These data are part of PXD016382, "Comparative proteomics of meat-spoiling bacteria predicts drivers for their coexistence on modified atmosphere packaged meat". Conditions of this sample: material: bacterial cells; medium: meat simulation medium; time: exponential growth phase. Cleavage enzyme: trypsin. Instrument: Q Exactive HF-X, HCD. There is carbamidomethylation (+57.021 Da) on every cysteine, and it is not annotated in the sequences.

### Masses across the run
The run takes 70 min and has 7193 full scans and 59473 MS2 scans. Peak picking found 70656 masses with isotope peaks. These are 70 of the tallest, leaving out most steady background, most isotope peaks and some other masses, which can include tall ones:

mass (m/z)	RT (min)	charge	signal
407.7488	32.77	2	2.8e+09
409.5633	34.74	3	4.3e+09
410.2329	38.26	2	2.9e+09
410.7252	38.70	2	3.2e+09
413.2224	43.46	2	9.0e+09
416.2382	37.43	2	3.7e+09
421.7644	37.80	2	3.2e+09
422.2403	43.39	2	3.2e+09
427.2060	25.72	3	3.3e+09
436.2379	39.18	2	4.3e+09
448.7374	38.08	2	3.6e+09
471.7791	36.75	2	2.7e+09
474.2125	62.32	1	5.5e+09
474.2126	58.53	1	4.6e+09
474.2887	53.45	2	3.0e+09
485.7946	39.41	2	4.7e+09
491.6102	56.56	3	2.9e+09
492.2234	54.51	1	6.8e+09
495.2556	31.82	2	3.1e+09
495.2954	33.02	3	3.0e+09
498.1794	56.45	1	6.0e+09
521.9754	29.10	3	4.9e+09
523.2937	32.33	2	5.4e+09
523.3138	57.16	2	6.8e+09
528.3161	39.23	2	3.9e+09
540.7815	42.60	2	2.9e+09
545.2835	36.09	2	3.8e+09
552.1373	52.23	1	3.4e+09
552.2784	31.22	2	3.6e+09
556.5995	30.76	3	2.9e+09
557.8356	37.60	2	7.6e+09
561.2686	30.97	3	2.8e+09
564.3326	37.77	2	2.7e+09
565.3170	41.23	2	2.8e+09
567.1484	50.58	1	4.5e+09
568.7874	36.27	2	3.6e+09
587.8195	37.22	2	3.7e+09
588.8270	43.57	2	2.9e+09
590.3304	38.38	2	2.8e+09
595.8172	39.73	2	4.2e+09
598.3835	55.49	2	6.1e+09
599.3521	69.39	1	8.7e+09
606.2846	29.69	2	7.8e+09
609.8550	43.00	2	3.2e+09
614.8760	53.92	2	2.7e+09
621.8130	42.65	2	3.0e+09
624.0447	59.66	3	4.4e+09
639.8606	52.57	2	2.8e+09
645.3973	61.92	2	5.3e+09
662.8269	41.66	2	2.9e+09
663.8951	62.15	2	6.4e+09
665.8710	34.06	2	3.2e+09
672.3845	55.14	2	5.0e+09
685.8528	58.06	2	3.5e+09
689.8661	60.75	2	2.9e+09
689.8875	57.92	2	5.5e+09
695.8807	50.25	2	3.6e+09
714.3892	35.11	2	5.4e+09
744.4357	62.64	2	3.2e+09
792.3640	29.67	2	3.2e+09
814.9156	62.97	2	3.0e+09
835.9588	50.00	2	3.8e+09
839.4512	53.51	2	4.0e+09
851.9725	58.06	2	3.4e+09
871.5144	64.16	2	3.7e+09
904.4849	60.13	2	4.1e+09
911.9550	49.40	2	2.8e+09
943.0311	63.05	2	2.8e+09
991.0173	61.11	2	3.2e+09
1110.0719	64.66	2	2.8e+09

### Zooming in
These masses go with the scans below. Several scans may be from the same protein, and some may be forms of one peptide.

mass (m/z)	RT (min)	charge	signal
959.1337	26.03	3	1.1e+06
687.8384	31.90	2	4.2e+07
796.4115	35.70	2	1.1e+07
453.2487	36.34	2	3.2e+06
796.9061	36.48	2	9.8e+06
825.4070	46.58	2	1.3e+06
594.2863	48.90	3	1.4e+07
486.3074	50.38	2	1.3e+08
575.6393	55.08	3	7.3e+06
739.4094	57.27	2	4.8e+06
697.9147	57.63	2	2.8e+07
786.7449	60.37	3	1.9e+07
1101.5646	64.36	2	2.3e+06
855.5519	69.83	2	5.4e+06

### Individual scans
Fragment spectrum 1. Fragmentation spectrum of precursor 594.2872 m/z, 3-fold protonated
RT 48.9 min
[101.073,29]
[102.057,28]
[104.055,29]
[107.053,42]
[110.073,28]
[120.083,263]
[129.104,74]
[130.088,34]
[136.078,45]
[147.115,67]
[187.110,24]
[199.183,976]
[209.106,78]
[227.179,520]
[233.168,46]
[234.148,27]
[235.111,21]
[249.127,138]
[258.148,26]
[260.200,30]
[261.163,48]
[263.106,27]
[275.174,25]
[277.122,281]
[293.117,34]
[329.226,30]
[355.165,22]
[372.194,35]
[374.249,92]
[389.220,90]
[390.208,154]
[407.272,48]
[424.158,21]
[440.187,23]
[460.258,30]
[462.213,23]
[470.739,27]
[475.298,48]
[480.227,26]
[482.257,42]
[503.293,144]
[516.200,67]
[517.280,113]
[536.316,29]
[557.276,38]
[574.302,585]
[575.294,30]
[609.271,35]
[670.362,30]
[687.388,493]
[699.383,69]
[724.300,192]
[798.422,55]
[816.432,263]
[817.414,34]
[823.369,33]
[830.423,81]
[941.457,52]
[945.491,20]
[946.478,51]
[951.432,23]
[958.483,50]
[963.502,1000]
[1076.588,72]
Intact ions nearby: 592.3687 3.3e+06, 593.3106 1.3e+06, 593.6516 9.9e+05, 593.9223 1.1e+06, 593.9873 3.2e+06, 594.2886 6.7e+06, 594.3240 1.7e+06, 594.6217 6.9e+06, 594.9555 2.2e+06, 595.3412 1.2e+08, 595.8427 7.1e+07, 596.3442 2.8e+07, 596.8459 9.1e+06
Fragment ions: immonium Q = 101.073, immonium E = 102.057, immonium M = 104.055, immonium H = 110.073, immonium F = 120.083, y1-H2O = 129.104, y1-NH3 = 130.088, immonium Y = 136.078, y1 = 147.115, b2 = 209.106, y2 = 260.200, y3 = 407.272, b5-H2O = 462.213, y7-H2O^2 = 470.739, b5 = 480.227, y4 = 536.316, b6 = 609.271, y5 = 699.383, b7 = 724.300, b8 = 823.369, y6 = 830.423, y7-NH3 = 941.457, b9 = 951.432, y7 = 958.483
Plausible peptides:
- HAPSSEDVQMYEFLK 99%

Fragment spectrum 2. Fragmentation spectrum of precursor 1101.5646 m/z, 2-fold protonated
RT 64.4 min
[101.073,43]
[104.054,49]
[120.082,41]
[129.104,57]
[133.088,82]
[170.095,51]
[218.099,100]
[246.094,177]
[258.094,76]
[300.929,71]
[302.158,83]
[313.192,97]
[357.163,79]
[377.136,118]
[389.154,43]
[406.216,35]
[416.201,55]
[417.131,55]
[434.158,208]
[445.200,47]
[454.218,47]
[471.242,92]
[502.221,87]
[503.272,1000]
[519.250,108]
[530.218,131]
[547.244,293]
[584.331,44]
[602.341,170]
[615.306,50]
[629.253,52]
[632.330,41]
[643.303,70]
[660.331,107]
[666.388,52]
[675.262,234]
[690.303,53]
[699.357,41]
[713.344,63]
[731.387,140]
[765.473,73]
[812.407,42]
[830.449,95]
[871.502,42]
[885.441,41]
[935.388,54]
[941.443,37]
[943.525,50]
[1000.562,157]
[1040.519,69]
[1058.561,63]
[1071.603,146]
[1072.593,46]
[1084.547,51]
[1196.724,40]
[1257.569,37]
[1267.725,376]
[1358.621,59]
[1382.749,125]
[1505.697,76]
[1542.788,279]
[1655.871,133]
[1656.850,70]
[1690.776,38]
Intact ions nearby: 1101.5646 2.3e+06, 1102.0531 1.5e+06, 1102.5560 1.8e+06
Fragment ions: immonium M = 104.054, y1-H2O = 129.104, a2 = 218.099, b2 = 246.094, PC internal = 258.094, MGL internal = 302.158, VPC internal = 357.163, b3 = 377.136, ICD internal = 389.154, y3 = 406.216, b4-NH3 = 417.131, b4 = 434.158, y4 = 503.272, a5 = 519.250, b5-NH3 = 530.218, b5 = 547.244, y5 = 602.341, a6 = 632.330, b6-NH3 = 643.303, b6 = 660.331, y6 = 731.387, y7 = 830.449, b8 = 935.388, y9 = 1000.562, y10 = 1071.603, y12 = 1267.725, y13 = 1382.749, y14 = 1542.788, y15 = 1655.871
Plausible peptides:
- NMMGLICDPVAGLVEVPCVK 90%

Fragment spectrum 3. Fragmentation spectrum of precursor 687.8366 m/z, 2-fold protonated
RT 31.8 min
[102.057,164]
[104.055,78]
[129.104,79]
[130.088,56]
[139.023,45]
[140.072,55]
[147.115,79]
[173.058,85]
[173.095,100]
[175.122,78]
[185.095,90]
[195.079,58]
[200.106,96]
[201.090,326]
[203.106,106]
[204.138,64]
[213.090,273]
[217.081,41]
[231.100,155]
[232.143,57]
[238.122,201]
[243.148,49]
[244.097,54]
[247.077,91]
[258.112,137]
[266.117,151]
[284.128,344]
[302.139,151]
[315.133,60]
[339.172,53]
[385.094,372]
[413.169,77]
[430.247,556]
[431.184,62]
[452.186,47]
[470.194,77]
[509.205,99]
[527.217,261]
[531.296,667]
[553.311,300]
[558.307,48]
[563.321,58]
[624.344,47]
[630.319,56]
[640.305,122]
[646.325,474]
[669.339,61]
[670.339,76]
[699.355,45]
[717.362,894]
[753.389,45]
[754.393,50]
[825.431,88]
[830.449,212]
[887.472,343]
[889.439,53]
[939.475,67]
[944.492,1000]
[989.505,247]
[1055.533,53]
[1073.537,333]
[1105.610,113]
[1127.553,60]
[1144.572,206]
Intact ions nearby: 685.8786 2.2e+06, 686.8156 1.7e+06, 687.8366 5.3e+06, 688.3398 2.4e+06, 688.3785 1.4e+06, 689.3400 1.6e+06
Fragment ions: a1 = 102.057, TA internal = 173.095, y1 = 175.122, AE internal = 201.090, a2 = 203.106, b2-H2O = 213.090, b2 = 231.100, y2 = 232.143, EGG internal = 244.097, AEG internal = 258.112, b3-H2O = 284.128, b3 = 302.139, AEGG internal = 315.133, b4-H2O = 413.169, y4 = 430.247, b4 = 431.184, b5-H2O = 470.194, b6-H2O = 527.217, y5 = 531.296, b7-H2O = 640.305, y6 = 646.325, y7-H2O = 699.355, y7 = 717.362, y8 = 830.449, y9 = 887.472, y10 = 944.492, y11-H2O = 1055.533, y11 = 1073.537, y12-NH3 = 1127.553, y12 = 1144.572
Plausible peptides:
- ETAEGGLADTPTGR 99%

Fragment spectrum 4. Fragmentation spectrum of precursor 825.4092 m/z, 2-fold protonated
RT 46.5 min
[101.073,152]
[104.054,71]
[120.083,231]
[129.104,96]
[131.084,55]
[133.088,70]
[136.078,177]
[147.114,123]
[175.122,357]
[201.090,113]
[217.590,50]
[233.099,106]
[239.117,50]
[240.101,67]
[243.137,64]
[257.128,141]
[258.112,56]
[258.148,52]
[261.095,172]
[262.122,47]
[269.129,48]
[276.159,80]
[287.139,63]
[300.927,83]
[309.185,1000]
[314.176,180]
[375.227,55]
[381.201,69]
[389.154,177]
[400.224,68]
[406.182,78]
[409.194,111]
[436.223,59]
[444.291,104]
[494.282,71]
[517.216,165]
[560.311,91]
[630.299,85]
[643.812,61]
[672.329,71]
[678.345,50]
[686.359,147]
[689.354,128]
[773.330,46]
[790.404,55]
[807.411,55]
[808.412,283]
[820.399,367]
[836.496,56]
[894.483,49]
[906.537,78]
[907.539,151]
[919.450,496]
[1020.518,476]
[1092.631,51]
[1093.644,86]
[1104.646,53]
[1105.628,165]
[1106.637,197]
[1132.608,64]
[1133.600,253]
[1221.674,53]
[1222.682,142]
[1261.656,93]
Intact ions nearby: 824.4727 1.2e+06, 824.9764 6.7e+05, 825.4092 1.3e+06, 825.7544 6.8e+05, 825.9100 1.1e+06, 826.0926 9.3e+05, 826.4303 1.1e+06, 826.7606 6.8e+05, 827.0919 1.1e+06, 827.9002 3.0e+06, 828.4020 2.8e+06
Fragment ions: immonium Q = 101.073, immonium M = 104.054, y1-H2O = 129.104, y1 = 147.114, a2 = 233.099, y2-H2O = 258.148, b2 = 261.095, y2 = 276.159, y3 = 375.227, b3 = 389.154, b4 = 517.216, y5 = 560.311, b5 = 630.299, y6-NH3 = 672.329, y12-H2O^2 = 686.359, y6 = 689.354, y7 = 820.399, y9 = 1020.518, y10 = 1133.600, y11 = 1261.656
Plausible peptides:
- MEQQLTVMENAVEK 99%

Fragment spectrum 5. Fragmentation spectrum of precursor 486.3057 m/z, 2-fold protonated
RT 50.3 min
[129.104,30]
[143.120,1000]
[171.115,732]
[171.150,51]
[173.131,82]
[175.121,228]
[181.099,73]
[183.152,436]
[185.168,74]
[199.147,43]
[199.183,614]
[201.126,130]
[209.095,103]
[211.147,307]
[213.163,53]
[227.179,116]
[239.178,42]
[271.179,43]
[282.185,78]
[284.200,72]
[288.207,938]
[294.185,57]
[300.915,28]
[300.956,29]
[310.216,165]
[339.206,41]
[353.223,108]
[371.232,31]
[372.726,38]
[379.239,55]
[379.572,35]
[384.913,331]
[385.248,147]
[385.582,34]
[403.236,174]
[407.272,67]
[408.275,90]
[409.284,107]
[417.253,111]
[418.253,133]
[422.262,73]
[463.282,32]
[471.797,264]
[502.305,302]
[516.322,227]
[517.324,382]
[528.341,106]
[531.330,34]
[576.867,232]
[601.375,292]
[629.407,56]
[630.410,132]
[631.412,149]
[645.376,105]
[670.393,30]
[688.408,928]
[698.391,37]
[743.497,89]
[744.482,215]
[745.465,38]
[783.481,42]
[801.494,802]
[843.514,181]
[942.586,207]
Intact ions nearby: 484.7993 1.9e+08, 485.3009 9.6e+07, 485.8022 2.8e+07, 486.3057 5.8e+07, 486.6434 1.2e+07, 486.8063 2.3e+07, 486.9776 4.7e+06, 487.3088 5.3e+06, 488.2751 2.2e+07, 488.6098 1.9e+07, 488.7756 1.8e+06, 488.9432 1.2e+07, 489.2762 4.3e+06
Fragment ions: a2 = 143.120, b2 = 171.115, VV-CO internal = 171.150, LS-CO internal = 173.131, y1 = 175.121, VL-CO internal = 185.168, VV internal = 199.147, LS internal = 201.126, VL internal = 213.163, y2-NH3 = 271.179, b3 = 284.200, y2 = 288.207, b4-H2O = 353.223, b4 = 371.232, y3 = 403.236, y4 = 502.305, y5 = 601.375, y6-H2O = 670.393, y6 = 688.408, y7-H2O = 783.481, y7 = 801.494
Plausible peptides:
- AVLSVVDLR 99%

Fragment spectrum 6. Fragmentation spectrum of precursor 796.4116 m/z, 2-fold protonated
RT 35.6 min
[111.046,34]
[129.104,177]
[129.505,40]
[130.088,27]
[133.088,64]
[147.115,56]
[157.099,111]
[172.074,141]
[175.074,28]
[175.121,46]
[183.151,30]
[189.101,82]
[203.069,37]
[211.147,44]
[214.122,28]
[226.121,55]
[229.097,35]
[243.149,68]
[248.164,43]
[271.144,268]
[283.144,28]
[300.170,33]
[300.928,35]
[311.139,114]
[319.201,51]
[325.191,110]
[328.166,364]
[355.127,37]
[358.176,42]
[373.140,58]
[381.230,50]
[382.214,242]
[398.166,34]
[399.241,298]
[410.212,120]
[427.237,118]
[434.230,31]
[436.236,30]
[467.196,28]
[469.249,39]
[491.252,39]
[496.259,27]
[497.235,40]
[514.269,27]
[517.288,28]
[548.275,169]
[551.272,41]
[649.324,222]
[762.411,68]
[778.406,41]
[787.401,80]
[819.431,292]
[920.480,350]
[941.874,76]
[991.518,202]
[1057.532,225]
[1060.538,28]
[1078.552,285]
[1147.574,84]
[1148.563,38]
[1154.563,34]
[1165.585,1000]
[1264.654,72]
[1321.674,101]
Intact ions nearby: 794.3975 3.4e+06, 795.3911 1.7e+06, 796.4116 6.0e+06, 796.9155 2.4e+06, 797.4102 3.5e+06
Fragment ions: a2 = 129.104, y1-NH3 = 130.088, y1 = 147.115, b2 = 157.099, NG internal = 172.074, SS internal = 175.074, VN internal = 214.122, a3 = 243.149, y2 = 248.164, b3 = 271.144, a4 = 300.170, b4-NH3 = 311.139, y3 = 319.201, b4 = 328.166, NGVS internal = 358.176, a5 = 399.241, b5 = 427.237, y4 = 434.230, y5 = 491.252, y11^2 = 496.259, b6 = 514.269, y6 = 548.275, y7 = 649.324, y8 = 762.411, prec-H2O^2 = 787.401, y9 = 819.431, y10 = 920.480, y11 = 991.518, y12-H2O = 1060.538, y12 = 1078.552, y13-H2O = 1147.574, y13-NH3 = 1148.563, y13 = 1165.585, y14 = 1264.654, y15 = 1321.674
Plausible peptides:
- GVNGVSSATGLTGGDATK 99%

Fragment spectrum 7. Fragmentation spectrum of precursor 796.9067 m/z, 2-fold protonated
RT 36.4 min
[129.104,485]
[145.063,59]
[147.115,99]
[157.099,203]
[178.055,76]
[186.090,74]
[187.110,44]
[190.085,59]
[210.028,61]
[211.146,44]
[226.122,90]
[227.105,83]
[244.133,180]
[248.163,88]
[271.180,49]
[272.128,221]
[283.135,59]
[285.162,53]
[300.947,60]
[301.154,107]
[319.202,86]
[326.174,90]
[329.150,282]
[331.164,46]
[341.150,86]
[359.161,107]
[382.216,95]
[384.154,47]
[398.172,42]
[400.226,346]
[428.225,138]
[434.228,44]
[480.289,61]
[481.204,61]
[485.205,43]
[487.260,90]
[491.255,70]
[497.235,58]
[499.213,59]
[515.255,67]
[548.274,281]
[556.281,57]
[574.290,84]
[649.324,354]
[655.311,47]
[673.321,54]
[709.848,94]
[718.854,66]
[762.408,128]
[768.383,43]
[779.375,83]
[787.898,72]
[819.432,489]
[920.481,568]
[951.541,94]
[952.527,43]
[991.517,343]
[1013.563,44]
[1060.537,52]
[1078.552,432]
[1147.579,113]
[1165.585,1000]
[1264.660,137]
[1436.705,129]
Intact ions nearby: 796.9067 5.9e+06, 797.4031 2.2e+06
Relative to scan 6, this peptide measures about 0.99 Da heavier. The peaks in common include scan 6's y7, y8, y9, y10, y11, y12, y13 and y14. Shifted by that mass: that scan's b3 to 272.128, b4 to 329.150, b6 to 515.255.
Fragment ions: a2 = 129.104, y1 = 147.115, b2 = 157.099, VS internal = 187.110, a3 = 244.133, y2 = 248.163, b3 = 272.128, a4 = 301.154, y3 = 319.202, b4 = 329.150, GVSS internal = 331.164, N(+0.98)GVS internal = 359.161, y4 = 434.228, y11-H2O^2 = 487.260, y5 = 491.255, b6 = 515.255, y6 = 548.274, y13-H2O^2 = 574.290, y7 = 649.324, b8-H2O = 655.311, b8 = 673.321, y16-H2O^2 = 709.848, y16^2 = 718.854, y8 = 762.408, prec-H2O^2 = 787.898, y9 = 819.432, y10 = 920.481, y11 = 991.517, y12-H2O = 1060.537, y12 = 1078.552, y13-H2O = 1147.579, y13 = 1165.585, y14 = 1264.660, y16 = 1436.705
Plausible peptides:
- GVN(+0.98)GVSSATGLTGGDATK 99%

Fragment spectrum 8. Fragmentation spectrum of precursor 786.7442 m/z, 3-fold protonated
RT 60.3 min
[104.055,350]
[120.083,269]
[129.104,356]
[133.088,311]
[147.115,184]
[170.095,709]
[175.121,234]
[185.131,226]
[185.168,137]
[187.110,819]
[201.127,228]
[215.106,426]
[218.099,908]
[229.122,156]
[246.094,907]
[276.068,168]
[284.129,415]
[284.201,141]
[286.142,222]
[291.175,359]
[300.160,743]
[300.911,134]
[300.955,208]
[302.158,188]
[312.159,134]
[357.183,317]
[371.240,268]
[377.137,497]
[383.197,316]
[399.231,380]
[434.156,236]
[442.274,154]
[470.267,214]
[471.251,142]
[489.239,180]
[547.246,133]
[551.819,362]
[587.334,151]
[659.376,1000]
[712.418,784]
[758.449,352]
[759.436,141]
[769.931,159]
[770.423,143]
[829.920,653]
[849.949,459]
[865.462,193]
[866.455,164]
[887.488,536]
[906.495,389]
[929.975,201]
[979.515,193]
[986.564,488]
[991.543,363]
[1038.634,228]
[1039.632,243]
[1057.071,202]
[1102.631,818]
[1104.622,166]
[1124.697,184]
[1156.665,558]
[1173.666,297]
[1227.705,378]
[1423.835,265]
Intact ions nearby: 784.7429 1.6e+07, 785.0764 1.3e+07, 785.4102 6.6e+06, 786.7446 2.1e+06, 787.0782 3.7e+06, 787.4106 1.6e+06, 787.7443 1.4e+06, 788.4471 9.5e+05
Relative to scan 2, this peptide measures about 156.10 Da heavier. The peaks in common include scan 2's b2, b3, b4 and b5. Moved by the same mass: scan 2's y4 to 659.376 (y5 here), y5 to 758.449 (y6 here), y6 to 887.488 (y7 here), y7 to 986.564 (y8 here), y9 to 1156.665 (y10 here).
Fragment ions: immonium M = 104.055, y1 = 175.121, VE-CO internal = 201.127, a2 = 218.099, VE internal = 229.122, b2 = 246.094, CD internal = 276.068, GLI internal = 284.201, MGL internal = 302.158, DPV internal = 312.159, b3 = 377.137, DPVA internal = 383.197, GLVE internal = 399.231, b4 = 434.156, b5 = 547.246, y5 = 659.376, y13^2 = 712.418, y6 = 758.449, y14^2 = 769.931, y15^2 = 849.949, y7 = 887.488, y16^2 = 906.495, y8 = 986.564, y18^2 = 991.543, y19^2 = 1057.071, y10 = 1156.665, y11 = 1227.705, y13 = 1423.835
Plausible peptides:
- NMMGLICDPVAGLVEVPCVKR 99%

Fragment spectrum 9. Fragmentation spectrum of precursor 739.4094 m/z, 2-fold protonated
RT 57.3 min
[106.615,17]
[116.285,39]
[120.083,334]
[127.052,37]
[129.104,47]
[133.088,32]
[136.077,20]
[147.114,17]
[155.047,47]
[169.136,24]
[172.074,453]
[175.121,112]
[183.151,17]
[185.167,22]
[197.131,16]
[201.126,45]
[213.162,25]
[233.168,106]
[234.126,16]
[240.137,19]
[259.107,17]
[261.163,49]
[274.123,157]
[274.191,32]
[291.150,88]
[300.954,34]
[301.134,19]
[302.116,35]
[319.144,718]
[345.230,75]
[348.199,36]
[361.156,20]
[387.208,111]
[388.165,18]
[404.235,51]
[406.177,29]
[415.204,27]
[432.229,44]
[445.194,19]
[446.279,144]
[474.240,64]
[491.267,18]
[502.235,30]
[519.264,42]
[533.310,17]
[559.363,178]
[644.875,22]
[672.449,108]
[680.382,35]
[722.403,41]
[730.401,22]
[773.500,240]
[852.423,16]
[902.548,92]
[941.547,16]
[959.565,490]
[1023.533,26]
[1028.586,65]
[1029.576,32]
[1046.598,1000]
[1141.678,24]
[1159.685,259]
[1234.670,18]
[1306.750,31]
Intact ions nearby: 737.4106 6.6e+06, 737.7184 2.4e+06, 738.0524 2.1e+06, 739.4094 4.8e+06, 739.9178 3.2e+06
Fragment ions: immonium F = 120.083, b2-NH3 = 155.047, b2 = 172.074, y1 = 175.121, LS internal = 201.126, FL-CO internal = 233.168, FL internal = 261.163, y2 = 274.191, a3 = 291.150, b3-H2O = 301.134, b3-NH3 = 302.116, b3 = 319.144, y3 = 345.230, FLS internal = 348.199, a4 = 404.235, b4-NH3 = 415.204, b4 = 432.229, y4 = 446.279, a5 = 491.267, b5-NH3 = 502.235, b5 = 519.264, y5 = 559.363, y12-H2O^2 = 644.875, y6 = 672.449, y7 = 773.500, y8 = 902.548, y9-H2O = 941.547, y9 = 959.565, y10-H2O = 1028.586, y10-NH3 = 1029.576, y10 = 1046.598, y11-H2O = 1141.678, y11 = 1159.685, y12 = 1306.750
Plausible peptides:
- GNFLSGETILTAVR 90%

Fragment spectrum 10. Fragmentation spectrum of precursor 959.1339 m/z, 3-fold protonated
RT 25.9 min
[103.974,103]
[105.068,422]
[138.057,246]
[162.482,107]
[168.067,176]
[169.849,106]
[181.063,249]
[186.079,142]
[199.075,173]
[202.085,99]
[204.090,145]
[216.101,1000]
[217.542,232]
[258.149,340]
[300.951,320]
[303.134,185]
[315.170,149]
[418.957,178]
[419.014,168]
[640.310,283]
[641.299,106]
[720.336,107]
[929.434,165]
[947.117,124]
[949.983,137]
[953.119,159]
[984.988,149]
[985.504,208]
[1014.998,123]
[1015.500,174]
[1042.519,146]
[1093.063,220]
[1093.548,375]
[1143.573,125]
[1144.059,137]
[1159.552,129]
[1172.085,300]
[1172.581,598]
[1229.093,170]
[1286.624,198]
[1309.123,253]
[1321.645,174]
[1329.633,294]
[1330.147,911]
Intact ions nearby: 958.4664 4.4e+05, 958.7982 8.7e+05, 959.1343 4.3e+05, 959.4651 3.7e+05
Fragment ions: no assignments
Plausible peptides: unassigned

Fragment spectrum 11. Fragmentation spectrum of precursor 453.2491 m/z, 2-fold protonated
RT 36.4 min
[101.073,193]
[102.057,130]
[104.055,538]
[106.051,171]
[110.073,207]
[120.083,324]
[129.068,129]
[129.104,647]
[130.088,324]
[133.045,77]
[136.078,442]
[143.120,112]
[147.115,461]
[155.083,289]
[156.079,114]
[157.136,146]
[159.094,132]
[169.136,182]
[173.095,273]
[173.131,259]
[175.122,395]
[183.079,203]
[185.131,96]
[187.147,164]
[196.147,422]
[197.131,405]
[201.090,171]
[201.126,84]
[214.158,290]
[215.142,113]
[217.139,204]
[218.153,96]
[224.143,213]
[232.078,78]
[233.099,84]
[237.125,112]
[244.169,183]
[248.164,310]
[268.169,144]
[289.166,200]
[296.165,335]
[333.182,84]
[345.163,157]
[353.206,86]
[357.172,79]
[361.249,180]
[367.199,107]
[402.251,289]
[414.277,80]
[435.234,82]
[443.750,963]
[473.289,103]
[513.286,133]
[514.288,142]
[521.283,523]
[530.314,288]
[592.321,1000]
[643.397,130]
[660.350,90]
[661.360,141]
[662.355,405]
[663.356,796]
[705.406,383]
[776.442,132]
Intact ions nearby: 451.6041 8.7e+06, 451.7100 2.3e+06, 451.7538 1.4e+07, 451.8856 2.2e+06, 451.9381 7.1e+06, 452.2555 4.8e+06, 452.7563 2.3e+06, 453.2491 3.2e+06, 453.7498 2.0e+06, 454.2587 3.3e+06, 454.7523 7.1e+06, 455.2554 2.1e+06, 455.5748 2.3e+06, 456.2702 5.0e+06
Fragment ions: a1 = 102.057, y1-H2O = 129.104, y1-NH3 = 130.088, immonium C(cam) = 133.045, y1 = 147.115, a2 = 173.095, b2-H2O = 183.079, b2 = 201.090, y2 = 248.164, b3-H2O = 296.165, LAC internal = 345.163, y6^2 = 353.206, y3 = 361.249, b4-H2O = 367.199, y4 = 521.283, y5 = 592.321, y6 = 705.406, y7 = 776.442
Plausible peptides:
- EALACLTK 99%

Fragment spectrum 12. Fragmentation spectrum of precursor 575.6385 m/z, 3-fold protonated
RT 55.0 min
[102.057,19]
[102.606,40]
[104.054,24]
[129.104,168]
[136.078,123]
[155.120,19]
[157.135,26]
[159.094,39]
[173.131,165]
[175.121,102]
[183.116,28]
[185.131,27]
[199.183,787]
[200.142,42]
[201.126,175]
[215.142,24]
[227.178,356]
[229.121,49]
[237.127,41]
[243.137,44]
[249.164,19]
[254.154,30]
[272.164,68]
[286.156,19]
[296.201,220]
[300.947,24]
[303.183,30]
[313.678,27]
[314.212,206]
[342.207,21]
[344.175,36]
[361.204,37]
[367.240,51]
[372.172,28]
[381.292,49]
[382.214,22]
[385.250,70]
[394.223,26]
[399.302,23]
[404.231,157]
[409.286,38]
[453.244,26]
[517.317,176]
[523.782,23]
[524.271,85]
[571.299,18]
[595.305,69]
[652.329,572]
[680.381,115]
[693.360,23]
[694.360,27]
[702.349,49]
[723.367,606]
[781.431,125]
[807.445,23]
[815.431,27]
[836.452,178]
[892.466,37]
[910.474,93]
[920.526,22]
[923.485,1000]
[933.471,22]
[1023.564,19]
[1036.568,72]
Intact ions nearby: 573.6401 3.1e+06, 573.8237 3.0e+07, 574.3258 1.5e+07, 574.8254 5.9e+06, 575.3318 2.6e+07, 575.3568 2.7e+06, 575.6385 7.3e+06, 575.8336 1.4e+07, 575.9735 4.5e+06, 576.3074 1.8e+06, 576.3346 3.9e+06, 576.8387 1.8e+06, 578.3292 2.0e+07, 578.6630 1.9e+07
Fragment ions: immonium E = 102.057, immonium M = 104.054, immonium Y = 136.078, immonium W = 159.094, y1 = 175.121, b2-NH3 = 183.116, b2 = 200.142, b5^2 = 286.156, y2 = 303.183, WGQ internal = 372.172, y6-H2O^2 = 382.214, y3 = 404.231, y4 = 517.317, y5 = 680.381, b6 = 702.349, y6 = 781.431, b7 = 815.431, y7-H2O = 892.466, y7 = 910.474, y8 = 1023.564
Plausible peptides:
- AKWGQMLETYLTQR 99%
Likely interfering peptide: LLSLAGAYWR [z=2] - b2 = 227.178, b3 = 314.212, y2 = 361.204, y3 = 524.271, y4 = 595.305, y5 = 652.329, y6 = 723.367, y7 = 836.452, y8 = 923.485, y9 = 1036.568

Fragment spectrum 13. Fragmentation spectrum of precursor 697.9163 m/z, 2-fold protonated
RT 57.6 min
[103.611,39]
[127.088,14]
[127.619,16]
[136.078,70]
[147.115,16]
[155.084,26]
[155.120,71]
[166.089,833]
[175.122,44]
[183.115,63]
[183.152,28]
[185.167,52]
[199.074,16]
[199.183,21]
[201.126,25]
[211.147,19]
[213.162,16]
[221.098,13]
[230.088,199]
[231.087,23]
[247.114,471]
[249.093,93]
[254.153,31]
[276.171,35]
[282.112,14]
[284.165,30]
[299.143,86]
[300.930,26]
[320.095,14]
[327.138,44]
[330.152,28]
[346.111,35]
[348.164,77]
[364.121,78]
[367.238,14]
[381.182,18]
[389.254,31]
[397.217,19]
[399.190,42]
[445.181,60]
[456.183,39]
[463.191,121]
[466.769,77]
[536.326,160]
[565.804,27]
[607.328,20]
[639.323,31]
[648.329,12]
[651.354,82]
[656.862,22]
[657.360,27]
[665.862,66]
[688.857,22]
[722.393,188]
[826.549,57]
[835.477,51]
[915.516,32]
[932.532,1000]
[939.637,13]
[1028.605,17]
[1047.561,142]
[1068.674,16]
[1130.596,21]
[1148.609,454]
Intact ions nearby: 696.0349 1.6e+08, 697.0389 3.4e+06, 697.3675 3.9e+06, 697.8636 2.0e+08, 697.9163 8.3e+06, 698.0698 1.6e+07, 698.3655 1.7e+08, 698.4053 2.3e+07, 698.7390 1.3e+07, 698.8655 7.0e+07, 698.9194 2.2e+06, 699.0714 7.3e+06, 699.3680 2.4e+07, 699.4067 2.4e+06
Fragment ions: immonium Y = 136.078, y1 = 147.115, a2 = 299.143, b2 = 327.138, b3 = 456.183, y8 = 826.549, y9 = 939.637, y10 = 1068.674
Plausible peptides:
- YYELPVIVVATK 90%
Likely interfering peptide: VM(+15.99)TDPIADFLTR [z=2] - y1 = 175.122, b2 = 247.114, y2 = 276.171, b3 = 348.164, y3 = 389.254, b4 = 463.191, y4 = 536.326, y5 = 651.354, y6 = 722.393, y7 = 835.477, y8 = 932.532, y9 = 1047.561, y10 = 1148.609

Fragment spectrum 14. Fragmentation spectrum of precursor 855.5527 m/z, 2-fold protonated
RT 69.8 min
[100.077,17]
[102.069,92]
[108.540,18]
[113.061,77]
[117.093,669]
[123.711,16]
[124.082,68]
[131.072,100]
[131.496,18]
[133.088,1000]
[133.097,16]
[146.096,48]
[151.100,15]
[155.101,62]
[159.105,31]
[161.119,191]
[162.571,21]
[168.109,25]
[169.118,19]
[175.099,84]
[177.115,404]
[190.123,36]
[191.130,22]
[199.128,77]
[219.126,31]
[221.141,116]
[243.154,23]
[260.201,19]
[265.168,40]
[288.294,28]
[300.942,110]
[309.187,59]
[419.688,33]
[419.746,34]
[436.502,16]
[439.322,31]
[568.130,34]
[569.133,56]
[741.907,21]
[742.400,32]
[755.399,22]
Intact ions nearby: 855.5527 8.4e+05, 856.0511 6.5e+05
Fragment ions: no assignments
Plausible peptides: unassigned

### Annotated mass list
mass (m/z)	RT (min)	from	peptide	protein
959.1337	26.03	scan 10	no label	-
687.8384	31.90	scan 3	ETAEGGLADTPTGR	sdaAA
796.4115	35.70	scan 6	GVNGVSSATGLTGGDATK	sdaAA
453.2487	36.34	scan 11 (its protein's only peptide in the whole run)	EALACLTK	purH (rests on one peptide)
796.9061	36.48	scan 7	GVN(+0.98)GVSSATGLTGGDATK	sdaAA
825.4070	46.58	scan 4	MEQQLTVMENAVEK	sdaAA
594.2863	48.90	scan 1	HAPSSEDVQMYEFLK	yihA
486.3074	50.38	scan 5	AVLSVVDLR	yihA
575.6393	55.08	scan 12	AKWGQMLETYLTQR	yihA
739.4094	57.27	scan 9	GNFLSGETILTAVR	sdaAA
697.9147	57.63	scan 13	YYELPVIVVATK	yihA
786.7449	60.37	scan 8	NMMGLICDPVAGLVEVPCVKR	sdaAA
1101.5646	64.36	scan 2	NMMGLICDPVAGLVEVPCVK	sdaAA
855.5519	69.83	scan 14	no label	-

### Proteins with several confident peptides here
- Scans 1, 5, 12 and 13: 4 peptides of Probable GTP-binding protein EngB (yihA, A0A2R7ZZL0). These scans cover residues 90-103 and 108-143 of its 195 residues.
- Scans 2, 3, 4, 6, 7, 8 and 9: 6 peptides of L-serine dehydratase (sdaAA, A0A2R8A0M1). These scans cover residues 41-72, 80-93, 201-221 and 266-279 of its 290 residues.